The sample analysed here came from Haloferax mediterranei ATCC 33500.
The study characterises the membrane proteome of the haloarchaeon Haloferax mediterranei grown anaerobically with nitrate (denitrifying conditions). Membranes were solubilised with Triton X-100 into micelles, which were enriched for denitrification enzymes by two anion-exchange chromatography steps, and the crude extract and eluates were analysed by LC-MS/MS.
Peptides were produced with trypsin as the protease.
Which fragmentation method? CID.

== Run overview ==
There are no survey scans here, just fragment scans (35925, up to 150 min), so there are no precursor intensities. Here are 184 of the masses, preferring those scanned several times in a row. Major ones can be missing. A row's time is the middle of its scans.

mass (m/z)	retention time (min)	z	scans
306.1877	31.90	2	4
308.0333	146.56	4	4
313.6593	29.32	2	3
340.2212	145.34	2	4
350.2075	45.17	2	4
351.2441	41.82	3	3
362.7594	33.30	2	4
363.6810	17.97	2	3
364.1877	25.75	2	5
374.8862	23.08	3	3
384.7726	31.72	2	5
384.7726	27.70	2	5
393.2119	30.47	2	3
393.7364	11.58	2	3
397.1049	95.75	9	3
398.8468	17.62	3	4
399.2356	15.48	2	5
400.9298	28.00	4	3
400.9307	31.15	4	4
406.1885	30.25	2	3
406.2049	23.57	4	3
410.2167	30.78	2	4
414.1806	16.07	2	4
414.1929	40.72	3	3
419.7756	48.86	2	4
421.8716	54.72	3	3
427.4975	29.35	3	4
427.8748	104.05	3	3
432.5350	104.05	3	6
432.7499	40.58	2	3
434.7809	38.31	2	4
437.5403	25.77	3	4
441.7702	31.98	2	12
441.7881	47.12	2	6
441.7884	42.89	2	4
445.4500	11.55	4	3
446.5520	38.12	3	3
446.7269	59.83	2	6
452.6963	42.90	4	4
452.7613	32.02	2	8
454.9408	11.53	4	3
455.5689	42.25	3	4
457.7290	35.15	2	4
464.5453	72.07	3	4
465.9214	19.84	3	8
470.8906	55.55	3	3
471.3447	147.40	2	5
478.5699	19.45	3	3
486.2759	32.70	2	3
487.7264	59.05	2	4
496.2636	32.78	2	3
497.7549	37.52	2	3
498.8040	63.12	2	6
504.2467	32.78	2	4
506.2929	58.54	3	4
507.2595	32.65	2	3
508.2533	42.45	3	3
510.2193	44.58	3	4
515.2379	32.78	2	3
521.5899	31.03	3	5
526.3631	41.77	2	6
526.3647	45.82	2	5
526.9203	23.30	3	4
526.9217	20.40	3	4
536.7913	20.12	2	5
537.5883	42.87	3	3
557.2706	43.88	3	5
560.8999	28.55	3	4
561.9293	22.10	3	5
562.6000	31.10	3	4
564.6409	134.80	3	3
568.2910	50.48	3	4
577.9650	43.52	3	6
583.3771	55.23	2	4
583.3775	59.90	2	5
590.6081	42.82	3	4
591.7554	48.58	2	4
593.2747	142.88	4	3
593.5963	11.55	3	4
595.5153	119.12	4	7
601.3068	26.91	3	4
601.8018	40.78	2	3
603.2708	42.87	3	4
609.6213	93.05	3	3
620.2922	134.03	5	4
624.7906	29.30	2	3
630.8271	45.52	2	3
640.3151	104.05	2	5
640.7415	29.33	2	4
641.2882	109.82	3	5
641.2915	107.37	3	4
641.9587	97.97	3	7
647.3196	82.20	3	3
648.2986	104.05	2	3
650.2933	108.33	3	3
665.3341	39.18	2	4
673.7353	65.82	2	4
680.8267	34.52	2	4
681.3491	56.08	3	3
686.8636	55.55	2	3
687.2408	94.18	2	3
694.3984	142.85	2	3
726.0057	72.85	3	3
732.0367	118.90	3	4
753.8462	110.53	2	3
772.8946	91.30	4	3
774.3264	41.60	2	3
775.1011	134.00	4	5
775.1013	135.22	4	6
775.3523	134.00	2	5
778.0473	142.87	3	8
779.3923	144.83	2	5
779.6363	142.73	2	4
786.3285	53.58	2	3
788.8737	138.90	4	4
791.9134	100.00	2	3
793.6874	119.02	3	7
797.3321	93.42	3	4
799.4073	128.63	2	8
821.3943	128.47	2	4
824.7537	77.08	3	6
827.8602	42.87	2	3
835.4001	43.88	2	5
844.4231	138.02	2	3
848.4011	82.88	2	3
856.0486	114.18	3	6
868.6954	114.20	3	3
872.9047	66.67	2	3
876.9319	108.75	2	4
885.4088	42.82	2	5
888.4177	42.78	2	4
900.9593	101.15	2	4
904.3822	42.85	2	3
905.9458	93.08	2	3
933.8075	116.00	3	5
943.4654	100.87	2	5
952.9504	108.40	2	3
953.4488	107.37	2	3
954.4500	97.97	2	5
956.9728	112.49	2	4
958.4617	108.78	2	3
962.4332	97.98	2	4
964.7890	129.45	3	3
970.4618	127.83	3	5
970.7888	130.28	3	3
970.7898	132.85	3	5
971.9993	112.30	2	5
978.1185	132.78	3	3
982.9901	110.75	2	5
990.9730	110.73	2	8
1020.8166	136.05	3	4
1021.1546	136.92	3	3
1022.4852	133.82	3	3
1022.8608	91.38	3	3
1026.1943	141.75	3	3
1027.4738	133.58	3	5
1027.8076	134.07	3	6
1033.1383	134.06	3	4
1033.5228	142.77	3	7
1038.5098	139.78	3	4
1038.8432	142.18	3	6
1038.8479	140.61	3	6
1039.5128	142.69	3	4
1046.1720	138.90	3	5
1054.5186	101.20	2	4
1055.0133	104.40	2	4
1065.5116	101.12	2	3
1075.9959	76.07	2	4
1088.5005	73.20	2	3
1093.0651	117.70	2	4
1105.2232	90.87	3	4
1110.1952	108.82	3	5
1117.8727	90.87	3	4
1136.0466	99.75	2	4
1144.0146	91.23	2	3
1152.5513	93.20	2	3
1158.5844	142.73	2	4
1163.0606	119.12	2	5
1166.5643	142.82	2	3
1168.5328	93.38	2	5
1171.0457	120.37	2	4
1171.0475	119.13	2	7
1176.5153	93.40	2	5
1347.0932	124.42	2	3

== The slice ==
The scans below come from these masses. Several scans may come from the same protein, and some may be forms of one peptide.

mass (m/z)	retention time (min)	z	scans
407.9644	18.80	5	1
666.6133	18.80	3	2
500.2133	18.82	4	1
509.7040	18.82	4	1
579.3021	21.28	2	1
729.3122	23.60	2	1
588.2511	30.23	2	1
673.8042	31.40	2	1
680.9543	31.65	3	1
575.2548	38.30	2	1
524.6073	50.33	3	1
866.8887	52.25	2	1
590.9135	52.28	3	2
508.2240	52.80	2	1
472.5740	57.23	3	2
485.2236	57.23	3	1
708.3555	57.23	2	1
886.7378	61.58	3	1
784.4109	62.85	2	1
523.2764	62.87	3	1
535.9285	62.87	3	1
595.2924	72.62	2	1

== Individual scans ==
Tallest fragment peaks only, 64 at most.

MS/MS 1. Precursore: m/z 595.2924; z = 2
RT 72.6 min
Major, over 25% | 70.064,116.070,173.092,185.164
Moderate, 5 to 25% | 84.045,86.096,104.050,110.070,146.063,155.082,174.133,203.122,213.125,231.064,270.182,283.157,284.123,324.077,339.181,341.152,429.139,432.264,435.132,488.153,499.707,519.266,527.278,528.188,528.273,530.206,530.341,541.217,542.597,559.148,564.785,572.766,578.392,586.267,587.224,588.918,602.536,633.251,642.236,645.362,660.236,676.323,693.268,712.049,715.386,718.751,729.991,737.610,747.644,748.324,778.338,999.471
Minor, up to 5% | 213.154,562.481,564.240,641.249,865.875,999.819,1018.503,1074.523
Best candidate: LVGFLDDEQGP
Match confidence: very high
Source protein: Respiratory nitrate reductase subunit beta (narH, I3R9M8)
Ion assignments: 70.064 imm P, 84.045 imm E-H2O, 86.096 imm L/I, 116.070 y1, 155.082 y2-H2O, 173.092 y2, 185.164 a2, 231.064 int DD, 270.182 b3, 284.123 y3-NH3, 528.188 y5-NH3, 530.341 b5, 642.236 y6-H2O, 645.362 b6, 660.236 y6, 999.471 b9-H2O, 1074.523 b10

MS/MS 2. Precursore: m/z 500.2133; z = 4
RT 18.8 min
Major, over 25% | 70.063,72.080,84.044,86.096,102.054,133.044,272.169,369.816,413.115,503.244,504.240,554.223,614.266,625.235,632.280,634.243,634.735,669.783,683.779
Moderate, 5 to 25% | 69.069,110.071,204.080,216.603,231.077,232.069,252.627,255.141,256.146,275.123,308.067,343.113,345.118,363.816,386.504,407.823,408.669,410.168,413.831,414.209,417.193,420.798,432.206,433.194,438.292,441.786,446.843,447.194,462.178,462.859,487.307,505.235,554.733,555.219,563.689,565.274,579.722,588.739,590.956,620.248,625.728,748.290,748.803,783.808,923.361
Best candidate: IC[Carbamidomethyl]NHC[Carbamidomethyl]THPSC[Carbamidomethyl]VEAC[Carbamidomethyl]PR
Match confidence: high
Source protein: Respiratory nitrate reductase subunit beta (narH, I3R9M8)
Ion assignments: 70.063 imm P, 72.080 imm V, 84.044 imm E-H2O, 86.096 imm L/I, 102.054 imm E, 110.071 imm H, 133.044 imm C(cam), 216.603 y3^2, 255.141 y2-NH3, 272.169 y2, 345.118 int PSC[Carbamidomethyl], 369.816 b9^3, 432.206 y3, 462.178 b7^2, 503.244 y4, 554.223 b9^2, 614.266 y5-H2O, 625.235 b10-H2O^2, 625.728 b10-NH3^2, 632.280 y5, 634.243 b10^2, 683.779 b11^2, 748.290 b12^2, 783.808 b13^2, 923.361 b7

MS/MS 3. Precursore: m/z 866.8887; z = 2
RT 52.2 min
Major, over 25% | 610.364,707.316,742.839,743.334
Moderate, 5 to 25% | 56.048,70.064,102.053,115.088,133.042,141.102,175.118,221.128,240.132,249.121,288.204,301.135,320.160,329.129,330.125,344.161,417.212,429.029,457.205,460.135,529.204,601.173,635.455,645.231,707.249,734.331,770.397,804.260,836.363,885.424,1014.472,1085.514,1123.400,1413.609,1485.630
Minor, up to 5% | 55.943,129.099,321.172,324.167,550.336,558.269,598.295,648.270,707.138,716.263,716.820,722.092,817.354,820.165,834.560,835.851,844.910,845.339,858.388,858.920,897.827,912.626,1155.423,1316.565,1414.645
Best candidate: TFAPAC[Carbamidomethyl]AEDC[Carbamidomethyl]PPQLR
Match confidence: high
Source protein: Respiratory nitrate reductase subunit beta (narH, I3R9M8)
Ion assignments: 70.064 imm P, 133.042 imm C(cam), 175.118 y1, 221.128 a2, 240.132 int APA, 249.121 b2, 288.204 y2, 320.160 b3, 329.129 int PAC[Carbamidomethyl], 417.212 b4, 529.204 int PAC[Carbamidomethyl]AE, 610.364 y5, 648.270 b6, 707.316 y12^2, 734.331 y13-NH3^2, 742.839 y13^2, 743.334 y13^2 isotope, 770.397 y6, 858.388 precursor-NH3^2, 885.424 y7, 1014.472 y8, 1085.514 y9, 1123.400 b10, 1316.565 y11, 1413.609 y12

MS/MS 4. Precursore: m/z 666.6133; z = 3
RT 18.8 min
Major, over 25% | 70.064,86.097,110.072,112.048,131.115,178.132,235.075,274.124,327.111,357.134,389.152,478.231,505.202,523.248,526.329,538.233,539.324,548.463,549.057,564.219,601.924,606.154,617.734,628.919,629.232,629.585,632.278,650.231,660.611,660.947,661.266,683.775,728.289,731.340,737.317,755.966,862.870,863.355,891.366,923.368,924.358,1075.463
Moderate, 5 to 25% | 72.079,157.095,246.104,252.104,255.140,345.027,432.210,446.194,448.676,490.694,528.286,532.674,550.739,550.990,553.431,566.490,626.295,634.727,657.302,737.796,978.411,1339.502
Same neutral mass as scan 2, in a different charge state and at about the same time. Recurring here: that scan's b7, b11^2, y3 and y5.
Best candidate: IC[Carbamidomethyl]NHC[Carbamidomethyl]THPSC[Carbamidomethyl]VEAC[Carbamidomethyl]PR
Match confidence: very high
Source protein: Respiratory nitrate reductase subunit beta (narH, I3R9M8)
Ion assignments: 70.064 imm P, 72.079 imm V, 86.097 imm L/I, 110.072 imm H, 255.140 y2-NH3, 274.124 b2, 389.152 int C[Carbamidomethyl]VE, 432.210 y3, 446.194 y7^2, 538.233 y9^2, 628.919 y15^3, 632.278 y5, 657.302 y11^2, 660.611 precursor-H2O^3, 660.947 precursor-NH3^3, 683.775 b11^2, 728.289 y12-H2O^2, 731.340 y6, 737.317 y12^2, 862.870 y14^2, 891.366 y7, 923.368 b7, 978.411 y8, 1075.463 y9

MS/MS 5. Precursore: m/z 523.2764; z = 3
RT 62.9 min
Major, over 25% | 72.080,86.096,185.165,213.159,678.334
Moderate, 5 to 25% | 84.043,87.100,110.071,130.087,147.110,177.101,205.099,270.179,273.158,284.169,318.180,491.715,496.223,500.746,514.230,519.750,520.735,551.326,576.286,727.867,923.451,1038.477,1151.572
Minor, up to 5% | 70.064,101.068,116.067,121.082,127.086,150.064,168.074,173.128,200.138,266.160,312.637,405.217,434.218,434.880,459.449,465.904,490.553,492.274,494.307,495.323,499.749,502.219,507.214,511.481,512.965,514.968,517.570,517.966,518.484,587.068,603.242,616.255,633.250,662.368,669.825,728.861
Compared with scan 1, this peptide measures about 378.24 Da heavier. Recurring here: that scan's b3. Moved by the same mass: that scan's y1 to 494.307 (y4 here), y2 to 551.326 (y5 here), y6 to 1038.477 (y9 here).
Best candidate: LVGFLDDEQGPIHK
Match confidence: very high
Source protein: Respiratory nitrate reductase subunit beta (narH, I3R9M8)
Ion assignments: 70.064 imm P, 72.080 imm V, 84.043 imm E-H2O, 86.096 imm L/I, 87.100 imm L/I isotope, 110.071 imm H, 130.087 y1-NH3, 147.110 y1, 185.165 a2, 213.159 b2, 266.160 y2-H2O, 270.179 b3, 284.169 y2, 318.180 int GFL, 494.307 y4, 519.750 y9^2, 551.326 y5, 576.286 y10^2, 662.368 y6-NH3, 669.825 y12-NH3^2, 678.334 y12^2, 727.867 y13^2, 923.451 y8, 1038.477 y9, 1151.572 y10

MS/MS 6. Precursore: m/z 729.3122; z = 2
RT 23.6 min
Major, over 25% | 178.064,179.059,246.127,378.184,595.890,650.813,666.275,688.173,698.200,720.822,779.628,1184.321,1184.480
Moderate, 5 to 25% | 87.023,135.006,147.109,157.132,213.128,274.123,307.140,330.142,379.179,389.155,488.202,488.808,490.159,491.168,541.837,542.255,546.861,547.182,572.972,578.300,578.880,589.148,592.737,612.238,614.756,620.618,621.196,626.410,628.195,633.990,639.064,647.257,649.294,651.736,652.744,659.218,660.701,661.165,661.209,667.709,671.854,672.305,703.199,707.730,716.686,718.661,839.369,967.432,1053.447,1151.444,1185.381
Best candidate: C[Carbamidomethyl]IGC[Carbamidomethyl]QTC[Carbamidomethyl]TVAC[Carbamidomethyl]K
Match confidence: high
Source protein: Respiratory nitrate reductase subunit beta (narH, I3R9M8)
Ion assignments: 246.127 a2, 274.123 b2, 307.140 y2, 378.184 y3, 491.168 b4, 578.300 y5, 592.737 y10^2, 649.294 y11^2, 839.369 y7, 967.432 y8, 1151.444 b10, 1184.480 y10

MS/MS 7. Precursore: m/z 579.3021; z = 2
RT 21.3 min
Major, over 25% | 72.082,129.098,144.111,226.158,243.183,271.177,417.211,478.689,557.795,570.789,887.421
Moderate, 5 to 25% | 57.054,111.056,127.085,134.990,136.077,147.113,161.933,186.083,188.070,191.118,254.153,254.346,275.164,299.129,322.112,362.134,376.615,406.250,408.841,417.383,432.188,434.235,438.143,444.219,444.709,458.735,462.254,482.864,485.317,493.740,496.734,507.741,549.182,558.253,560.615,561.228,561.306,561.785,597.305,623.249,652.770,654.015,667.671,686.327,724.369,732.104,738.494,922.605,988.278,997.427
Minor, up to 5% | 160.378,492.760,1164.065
Best candidate: K[Carbamyl]VYYNATQK
Match confidence: high
Source protein: Respiratory nitrate reductase subunit beta (narH, I3R9M8)
Ion assignments: 72.082 imm V, 136.077 imm Y, 144.111 a1, 147.113 y1, 243.183 a2, 254.153 b2-NH3, 271.177 b2, 406.250 a3, 417.211 b3-NH3, 434.235 b3, 444.219 y7^2, 561.306 y5, 570.789 precursor-NH3^2, 597.305 b4, 724.369 y6, 887.421 y7

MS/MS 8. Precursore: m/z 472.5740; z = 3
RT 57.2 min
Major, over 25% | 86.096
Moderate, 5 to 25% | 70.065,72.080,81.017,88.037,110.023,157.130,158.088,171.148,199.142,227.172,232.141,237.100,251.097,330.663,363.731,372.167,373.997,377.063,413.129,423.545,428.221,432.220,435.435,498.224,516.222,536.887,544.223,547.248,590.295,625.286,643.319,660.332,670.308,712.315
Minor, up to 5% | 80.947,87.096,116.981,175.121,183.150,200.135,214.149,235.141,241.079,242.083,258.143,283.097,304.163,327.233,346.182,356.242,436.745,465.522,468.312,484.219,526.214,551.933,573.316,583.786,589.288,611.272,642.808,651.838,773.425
Best candidate: EEDGIVLIDQER
Match confidence: very high
Source protein: Respiratory nitrate reductase subunit beta (narH, I3R9M8)
Ion assignments: 72.080 imm V, 86.096 imm L/I, 175.121 y1, 241.079 b2-H2O, 304.163 y2, 330.663 y5^2, 413.129 b4-H2O, 432.220 y3, 436.745 y7^2, 526.214 b5-H2O, 544.223 b5, 547.248 y4, 625.286 b6-H2O, 660.332 y5, 773.425 y6

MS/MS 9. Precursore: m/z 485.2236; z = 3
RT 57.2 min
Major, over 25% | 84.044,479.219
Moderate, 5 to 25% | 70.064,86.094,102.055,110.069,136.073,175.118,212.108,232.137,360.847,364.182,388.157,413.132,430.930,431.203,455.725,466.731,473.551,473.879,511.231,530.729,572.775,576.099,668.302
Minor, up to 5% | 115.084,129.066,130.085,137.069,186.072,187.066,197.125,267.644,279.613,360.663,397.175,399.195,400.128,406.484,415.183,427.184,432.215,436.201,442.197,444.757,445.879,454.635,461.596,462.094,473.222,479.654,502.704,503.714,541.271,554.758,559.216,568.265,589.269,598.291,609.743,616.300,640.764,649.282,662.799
Best candidate: unidentified

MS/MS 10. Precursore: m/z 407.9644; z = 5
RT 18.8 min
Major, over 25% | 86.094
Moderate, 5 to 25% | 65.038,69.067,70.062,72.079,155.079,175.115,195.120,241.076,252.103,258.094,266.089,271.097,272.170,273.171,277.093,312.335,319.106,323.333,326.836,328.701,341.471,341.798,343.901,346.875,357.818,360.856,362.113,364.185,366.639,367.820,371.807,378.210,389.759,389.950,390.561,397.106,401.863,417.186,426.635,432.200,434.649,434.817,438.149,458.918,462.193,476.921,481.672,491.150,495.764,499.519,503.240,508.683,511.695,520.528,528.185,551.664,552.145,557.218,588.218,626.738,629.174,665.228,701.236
Best candidate: IC[Carbamidomethyl]NHC[Carbamidomethyl]THPSC[Carbamidomethyl]VEAC[Carbamidomethyl]PR and a potassium ion in place of a proton (+37.956 Da), position not fixed by the fragments
Match confidence: very low
Source protein: Respiratory nitrate reductase subunit beta (narH, I3R9M8), if the peptide is right
Ion assignments: 70.062 imm P, 72.079 imm V, 86.094 imm L/I, 175.115 y1, 272.170 y2, 432.200 y3, 462.193 b7^2, 503.240 y4, 508.683 y8^2, 557.218 y9^2, 588.218 y14^3

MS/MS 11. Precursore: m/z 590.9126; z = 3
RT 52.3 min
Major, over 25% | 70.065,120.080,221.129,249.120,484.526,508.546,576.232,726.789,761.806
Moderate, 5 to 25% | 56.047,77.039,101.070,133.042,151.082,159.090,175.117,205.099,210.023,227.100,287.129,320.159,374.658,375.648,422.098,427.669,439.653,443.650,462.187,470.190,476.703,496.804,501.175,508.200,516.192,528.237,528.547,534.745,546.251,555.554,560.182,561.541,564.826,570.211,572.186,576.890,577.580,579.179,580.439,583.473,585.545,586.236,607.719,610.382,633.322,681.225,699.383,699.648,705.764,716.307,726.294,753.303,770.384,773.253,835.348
Best candidate: unidentified

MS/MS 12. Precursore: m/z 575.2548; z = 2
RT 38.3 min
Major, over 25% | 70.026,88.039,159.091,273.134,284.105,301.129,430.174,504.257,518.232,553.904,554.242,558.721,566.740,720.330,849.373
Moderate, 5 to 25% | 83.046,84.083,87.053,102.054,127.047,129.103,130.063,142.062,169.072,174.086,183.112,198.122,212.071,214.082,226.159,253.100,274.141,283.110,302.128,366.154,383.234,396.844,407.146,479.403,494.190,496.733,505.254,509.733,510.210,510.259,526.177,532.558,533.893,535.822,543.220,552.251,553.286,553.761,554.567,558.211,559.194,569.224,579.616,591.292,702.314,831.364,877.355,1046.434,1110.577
Best candidate: NWEESGGGWK
Match confidence: very high
Source protein: Respiratory nitrate reductase subunit beta (narH, I3R9M8)
Ion assignments: 102.054 imm E, 129.103 y1-H2O, 159.091 imm W, 273.134 a2, 284.105 b2-NH3, 301.129 b2, 430.174 b3, 504.257 y5, 518.232 y9^2, 566.740 precursor-NH3^2, 591.292 y6, 702.314 y7-H2O, 720.330 y7, 831.364 y8-H2O, 849.373 y8

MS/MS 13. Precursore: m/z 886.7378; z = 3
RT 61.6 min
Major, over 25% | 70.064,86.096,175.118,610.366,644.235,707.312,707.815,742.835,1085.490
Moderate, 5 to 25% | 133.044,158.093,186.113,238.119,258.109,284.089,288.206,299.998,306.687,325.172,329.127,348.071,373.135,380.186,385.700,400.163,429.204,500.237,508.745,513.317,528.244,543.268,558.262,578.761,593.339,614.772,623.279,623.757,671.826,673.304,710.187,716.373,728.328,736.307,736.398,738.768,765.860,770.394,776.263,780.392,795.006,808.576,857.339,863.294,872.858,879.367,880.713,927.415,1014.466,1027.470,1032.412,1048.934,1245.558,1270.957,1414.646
Compared with scan 3, the neutral mass is about 925.43 Da heavier. The peaks in common include scan 3's y1, y2, y5, y6, y8, y9, y12^2 and y13^2.
Best candidate: IEGEGPDGK[Carbamyl]TFAPAC[Carbamidomethyl]AEDC[Carbamidomethyl]PPQLR
Match confidence: moderate
Other candidates: [Carbamyl]-IEGEGPDGKTFAPAC[Carbamidomethyl]AEDC[Carbamidomethyl]PPQLR - very low
Source protein: Respiratory nitrate reductase subunit beta (narH, I3R9M8)
Ion assignments for the first candidate: 70.064 imm P, 86.096 imm L/I, 133.044 imm C(cam), 158.093 y1-NH3, 175.118 y1, 288.206 y2, 329.127 int PAC[Carbamidomethyl], 373.135 int EGEG, 385.700 y6^2, 400.163 int APAC[Carbamidomethyl], 429.204 b4, 513.317 y4, 578.761 b11-H2O^2, 593.339 y5-NH3, 610.366 y5, 614.772 b12-NH3^2, 623.279 b12^2, 644.235 int PAC[Carbamidomethyl]AED, 671.826 b13^2, 707.312 y12^2, 707.815 y12^2 isotope, 742.835 y13^2, 770.394 y6, 1014.466 y8, 1027.470 b10, 1085.490 y9, 1245.558 b12

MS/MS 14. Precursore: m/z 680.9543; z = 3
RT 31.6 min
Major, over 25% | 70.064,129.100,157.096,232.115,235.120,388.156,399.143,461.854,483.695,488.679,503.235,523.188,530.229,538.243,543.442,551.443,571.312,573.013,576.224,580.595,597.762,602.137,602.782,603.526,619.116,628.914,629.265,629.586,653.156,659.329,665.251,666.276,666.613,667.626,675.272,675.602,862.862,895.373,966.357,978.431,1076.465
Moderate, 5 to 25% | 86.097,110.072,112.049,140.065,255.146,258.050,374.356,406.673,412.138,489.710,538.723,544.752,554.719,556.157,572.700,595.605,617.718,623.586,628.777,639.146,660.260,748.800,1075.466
Best candidate: unassigned

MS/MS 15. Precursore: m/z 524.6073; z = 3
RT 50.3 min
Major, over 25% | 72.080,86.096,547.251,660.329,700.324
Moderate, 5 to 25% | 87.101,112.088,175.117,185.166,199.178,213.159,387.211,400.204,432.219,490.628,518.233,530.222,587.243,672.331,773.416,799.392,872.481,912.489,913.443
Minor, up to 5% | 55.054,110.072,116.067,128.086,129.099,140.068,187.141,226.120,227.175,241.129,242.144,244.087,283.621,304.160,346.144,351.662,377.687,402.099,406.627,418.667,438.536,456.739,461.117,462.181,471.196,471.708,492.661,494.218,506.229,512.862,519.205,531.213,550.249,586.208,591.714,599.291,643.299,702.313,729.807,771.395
Relative to scan 8, the neutral mass is about 156.10 Da heavier. Shared peaks include scan 8's y1, y2, y3, y4, y5 and y6. Shifted by that mass: scan 8's b5 to 700.324 (b6 here).
Best candidate: REEDGIVLIDQER
Match confidence: very high
Source protein: Respiratory nitrate reductase subunit beta (narH, I3R9M8)
Ion assignments: 72.080 imm V, 86.096 imm L/I, 112.088 imm R-NH3, 175.117 y1, 185.166 int IV-CO, 213.159 int IV, 227.175 int LI, 304.160 y2, 387.211 y6^2, 400.204 b7^2, 432.219 y3, 456.739 b8^2, 530.222 b4, 547.251 y4, 587.243 b5, 643.299 y5-NH3, 660.329 y5, 672.331 a6, 700.324 b6, 771.395 a7, 773.416 y6, 799.392 b7, 872.481 y7, 912.489 b8

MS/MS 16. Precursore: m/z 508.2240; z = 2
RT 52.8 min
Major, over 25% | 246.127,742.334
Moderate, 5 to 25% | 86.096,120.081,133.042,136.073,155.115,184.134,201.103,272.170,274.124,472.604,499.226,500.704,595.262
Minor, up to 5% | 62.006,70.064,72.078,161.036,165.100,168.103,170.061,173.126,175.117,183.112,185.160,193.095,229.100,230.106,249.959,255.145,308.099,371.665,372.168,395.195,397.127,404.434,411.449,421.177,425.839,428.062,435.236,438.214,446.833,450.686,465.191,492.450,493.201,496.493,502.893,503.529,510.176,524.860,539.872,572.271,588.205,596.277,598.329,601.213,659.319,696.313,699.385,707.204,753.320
Best candidate: C[Carbamidomethyl]IFC[Carbamidomethyl]YPR
Match confidence: high
Source protein: Respiratory nitrate reductase subunit beta (narH, I3R9M8)
Ion assignments: 70.064 imm P, 86.096 imm L/I, 120.081 imm F, 133.042 a1, 136.073 imm Y, 175.117 y1, 246.127 a2, 255.145 y2-NH3, 272.170 y2, 274.124 b2, 371.665 y5^2, 435.236 y3, 499.226 precursor-H2O^2, 595.262 y4, 742.334 y5

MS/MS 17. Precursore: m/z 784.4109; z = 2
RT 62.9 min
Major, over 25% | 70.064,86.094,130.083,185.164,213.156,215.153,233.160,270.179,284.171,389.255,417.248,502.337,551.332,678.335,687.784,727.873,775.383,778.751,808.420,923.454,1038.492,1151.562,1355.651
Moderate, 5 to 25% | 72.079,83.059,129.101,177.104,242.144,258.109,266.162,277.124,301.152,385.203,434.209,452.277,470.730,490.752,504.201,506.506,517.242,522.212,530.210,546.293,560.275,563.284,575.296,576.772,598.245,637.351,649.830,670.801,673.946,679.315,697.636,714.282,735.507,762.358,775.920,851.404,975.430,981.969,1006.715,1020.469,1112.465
Same neutral mass as scan 5, in a different charge state and at about the same time. The peaks in common include scan 5's b3, y2, y5, y8, y9, y10, y12^2 and y13^2.
Best candidate: LVGFLDDEQGPIHK
Match confidence: very high
Source protein: Respiratory nitrate reductase subunit beta (narH, I3R9M8)
Ion assignments: 70.064 imm P, 72.079 imm V, 86.094 imm L/I, 129.101 y1-H2O, 185.164 a2, 213.156 b2, 258.109 int EQ, 266.162 y2-H2O, 270.179 b3, 284.171 y2, 389.255 a4, 417.248 b4, 551.332 y5, 649.830 y11^2, 678.335 y12^2, 727.873 y13^2, 808.420 y7, 923.454 y8, 1020.469 y9-H2O, 1038.492 y9, 1151.562 y10, 1355.651 y12

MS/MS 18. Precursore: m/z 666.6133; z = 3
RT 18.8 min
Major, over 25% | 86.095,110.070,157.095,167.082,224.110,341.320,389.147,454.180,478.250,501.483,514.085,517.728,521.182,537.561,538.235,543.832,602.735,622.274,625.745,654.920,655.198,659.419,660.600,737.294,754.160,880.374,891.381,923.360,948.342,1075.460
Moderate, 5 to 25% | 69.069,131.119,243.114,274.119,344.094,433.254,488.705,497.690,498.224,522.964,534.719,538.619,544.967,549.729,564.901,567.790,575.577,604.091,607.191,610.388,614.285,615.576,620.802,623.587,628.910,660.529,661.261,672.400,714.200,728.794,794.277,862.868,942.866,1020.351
The same precursor as scan 4 and at about the same time. Shared peaks include scan 4's b2, b7, y7, y9, y9^2, y14^2 and y15^3.
Best candidate: IC[Carbamidomethyl]NHC[Carbamidomethyl]THPSC[Carbamidomethyl]VEAC[Carbamidomethyl]PR
Match confidence: high
Source protein: Respiratory nitrate reductase subunit beta (narH, I3R9M8)
Ion assignments: 86.095 imm L/I, 110.070 imm H, 274.119 b2, 389.147 int C[Carbamidomethyl]VE, 538.235 y9^2, 628.910 y15^3, 660.600 precursor-H2O^3, 728.794 y12-NH3^2, 737.294 y12^2, 862.868 y14^2, 891.381 y7, 923.360 b7, 942.866 y15^2, 1075.460 y9

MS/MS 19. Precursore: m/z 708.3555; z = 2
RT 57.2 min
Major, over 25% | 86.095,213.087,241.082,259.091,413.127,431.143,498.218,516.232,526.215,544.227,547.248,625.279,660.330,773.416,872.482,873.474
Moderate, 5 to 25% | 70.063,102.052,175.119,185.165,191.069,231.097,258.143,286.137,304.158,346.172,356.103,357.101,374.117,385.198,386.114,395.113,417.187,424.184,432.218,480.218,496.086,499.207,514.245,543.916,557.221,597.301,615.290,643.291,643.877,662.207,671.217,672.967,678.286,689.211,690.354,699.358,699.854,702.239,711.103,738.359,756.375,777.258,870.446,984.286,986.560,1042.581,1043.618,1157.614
Same neutral mass as scan 8, in a different charge state and at about the same time. Recurring here: scan 8's b5, y1, y2, y3, y4, y5 and y6.
Best candidate: EEDGIVLIDQER
Match confidence: very high
Source protein: Respiratory nitrate reductase subunit beta (narH, I3R9M8)
Ion assignments: 86.095 imm L/I, 175.119 y1, 231.097 a2, 241.082 b2-H2O, 259.091 b2, 286.137 int DGI, 304.158 y2, 356.103 b3-H2O, 374.117 b3, 413.127 b4-H2O, 431.143 b4, 432.218 y3, 516.232 a5, 526.215 b5-H2O, 544.227 b5, 547.248 y4, 625.279 b6-H2O, 643.291 b6, 660.330 y5, 699.358 precursor-H2O^2, 738.359 b7-H2O, 756.375 b7, 773.416 y6, 872.482 y7, 1042.581 y9, 1157.614 y10

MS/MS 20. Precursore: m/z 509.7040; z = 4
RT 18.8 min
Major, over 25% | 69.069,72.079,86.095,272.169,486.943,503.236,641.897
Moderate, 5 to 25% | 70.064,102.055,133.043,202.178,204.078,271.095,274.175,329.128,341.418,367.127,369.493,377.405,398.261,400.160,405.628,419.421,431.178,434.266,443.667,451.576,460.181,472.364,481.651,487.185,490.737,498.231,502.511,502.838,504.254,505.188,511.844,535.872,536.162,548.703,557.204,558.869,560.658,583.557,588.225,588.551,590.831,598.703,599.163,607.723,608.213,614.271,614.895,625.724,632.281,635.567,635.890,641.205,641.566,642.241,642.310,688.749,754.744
Best candidate: no reliable match

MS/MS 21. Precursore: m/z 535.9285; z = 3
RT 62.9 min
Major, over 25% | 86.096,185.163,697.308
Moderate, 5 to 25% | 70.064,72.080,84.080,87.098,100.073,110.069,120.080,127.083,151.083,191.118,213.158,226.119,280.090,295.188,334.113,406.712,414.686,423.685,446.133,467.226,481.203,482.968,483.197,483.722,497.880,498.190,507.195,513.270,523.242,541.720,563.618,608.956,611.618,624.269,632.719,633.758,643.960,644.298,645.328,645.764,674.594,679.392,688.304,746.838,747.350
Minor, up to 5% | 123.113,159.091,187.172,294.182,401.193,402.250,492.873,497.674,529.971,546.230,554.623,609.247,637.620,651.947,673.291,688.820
Best candidate: no peptide assigned

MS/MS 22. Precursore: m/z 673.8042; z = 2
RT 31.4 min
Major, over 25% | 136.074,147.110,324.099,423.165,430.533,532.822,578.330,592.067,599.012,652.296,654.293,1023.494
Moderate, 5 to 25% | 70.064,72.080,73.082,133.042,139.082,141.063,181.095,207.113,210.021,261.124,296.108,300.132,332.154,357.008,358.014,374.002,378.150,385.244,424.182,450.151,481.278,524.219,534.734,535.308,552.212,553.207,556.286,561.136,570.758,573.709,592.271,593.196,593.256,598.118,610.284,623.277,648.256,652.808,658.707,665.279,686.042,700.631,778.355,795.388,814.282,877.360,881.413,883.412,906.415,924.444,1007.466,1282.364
Best candidate: YC[Carbamidomethyl]VEGC[Carbamidomethyl]PYK[Carbamyl]K
Match confidence: high
Source protein: Respiratory nitrate reductase subunit beta (narH, I3R9M8)
Ion assignments: 70.064 imm P, 72.080 imm V, 133.042 imm C(cam), 136.074 imm Y, 147.110 y1, 296.108 a2, 324.099 b2, 423.165 b3, 481.278 y3, 524.219 a4, 552.212 b4, 578.330 y4, 592.271 y9^2, 665.279 precursor-NH3^2, 778.355 y6-NH3, 795.388 y6, 906.415 y7-H2O, 1023.494 y8

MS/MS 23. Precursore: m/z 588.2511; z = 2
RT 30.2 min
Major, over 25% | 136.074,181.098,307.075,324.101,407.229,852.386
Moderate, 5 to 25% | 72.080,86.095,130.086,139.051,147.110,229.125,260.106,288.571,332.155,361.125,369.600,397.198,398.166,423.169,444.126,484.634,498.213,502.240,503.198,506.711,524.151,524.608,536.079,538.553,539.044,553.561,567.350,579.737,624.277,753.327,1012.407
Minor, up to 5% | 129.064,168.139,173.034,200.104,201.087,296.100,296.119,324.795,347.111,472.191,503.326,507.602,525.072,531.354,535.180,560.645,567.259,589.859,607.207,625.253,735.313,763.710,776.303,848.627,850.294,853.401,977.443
Relative to scan 22, the neutral mass is about 171.11 Da lighter. The peaks in common include that scan's b2, b3 and y1. Moved by the same mass, divided by the ion's charge: scan 22's y4 to 407.229 (y3 here), y6 to 624.277 (y5 here), y8 to 852.386 (y7 here), y9^2 to 506.711 (y8^2 here).
Best candidate: YC[Carbamidomethyl]VEGC[Carbamidomethyl]PYK
Match confidence: very high
Source protein: Respiratory nitrate reductase subunit beta (narH, I3R9M8)
Ion assignments: 72.080 imm V, 130.086 y1-NH3, 136.074 imm Y, 147.110 y1, 260.106 int C[Carbamidomethyl]V, 296.100 a2, 324.101 b2, 407.229 y3, 423.169 b3, 506.711 y8^2, 567.259 y4, 579.737 precursor-NH3^2, 624.277 y5, 735.313 y6-H2O, 753.327 y6, 852.386 y7, 1012.407 y8

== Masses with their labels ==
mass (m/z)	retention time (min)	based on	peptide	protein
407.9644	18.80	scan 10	IC[Carbamidomethyl]NHC[Carbamidomethyl]THPSC[Carbamidomethyl]VEAC[Carbamidomethyl]PR with a potassium ion in place of a proton (+37.956 Da) (unlocalised) (only a guess)	narH, if the peptide is right
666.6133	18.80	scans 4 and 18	IC[Carbamidomethyl]NHC[Carbamidomethyl]THPSC[Carbamidomethyl]VEAC[Carbamidomethyl]PR	narH
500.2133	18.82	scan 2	IC[Carbamidomethyl]NHC[Carbamidomethyl]THPSC[Carbamidomethyl]VEAC[Carbamidomethyl]PR	narH
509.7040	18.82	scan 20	unknown	-
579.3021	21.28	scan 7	K[Carbamyl]VYYNATQK	narH
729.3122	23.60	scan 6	C[Carbamidomethyl]IGC[Carbamidomethyl]QTC[Carbamidomethyl]TVAC[Carbamidomethyl]K	narH
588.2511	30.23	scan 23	YC[Carbamidomethyl]VEGC[Carbamidomethyl]PYK	narH
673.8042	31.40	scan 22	YC[Carbamidomethyl]VEGC[Carbamidomethyl]PYK[Carbamyl]K	narH
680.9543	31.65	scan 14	unknown	-
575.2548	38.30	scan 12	NWEESGGGWK	narH
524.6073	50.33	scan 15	REEDGIVLIDQER	narH
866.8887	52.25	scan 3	TFAPAC[Carbamidomethyl]AEDC[Carbamidomethyl]PPQLR	narH
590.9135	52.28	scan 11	unknown	-
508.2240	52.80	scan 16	C[Carbamidomethyl]IFC[Carbamidomethyl]YPR	narH
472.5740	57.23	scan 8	EEDGIVLIDQER	narH
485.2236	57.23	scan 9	unknown	-
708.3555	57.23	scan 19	EEDGIVLIDQER	narH
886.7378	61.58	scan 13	IEGEGPDGK[Carbamyl]TFAPAC[Carbamidomethyl]AEDC[Carbamidomethyl]PPQLR (site uncertain)	narH
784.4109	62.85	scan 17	LVGFLDDEQGPIHK	narH
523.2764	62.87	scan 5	LVGFLDDEQGPIHK	narH
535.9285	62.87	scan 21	unknown	-
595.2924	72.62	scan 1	LVGFLDDEQGP	narH

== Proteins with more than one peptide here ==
- Scans 1, 2, 3, 4, 5, 6, 7, 8, 12, 13, 15, 16, 17, 18, 19, 22 and 23: 13 peptides of Respiratory nitrate reductase subunit beta (narH, I3R9M8). These scans cover residues 29-40, 68-77, 147-162, 168-180, 186-203 and 208-252 of its 352 residues. Scan 10 may belong here too.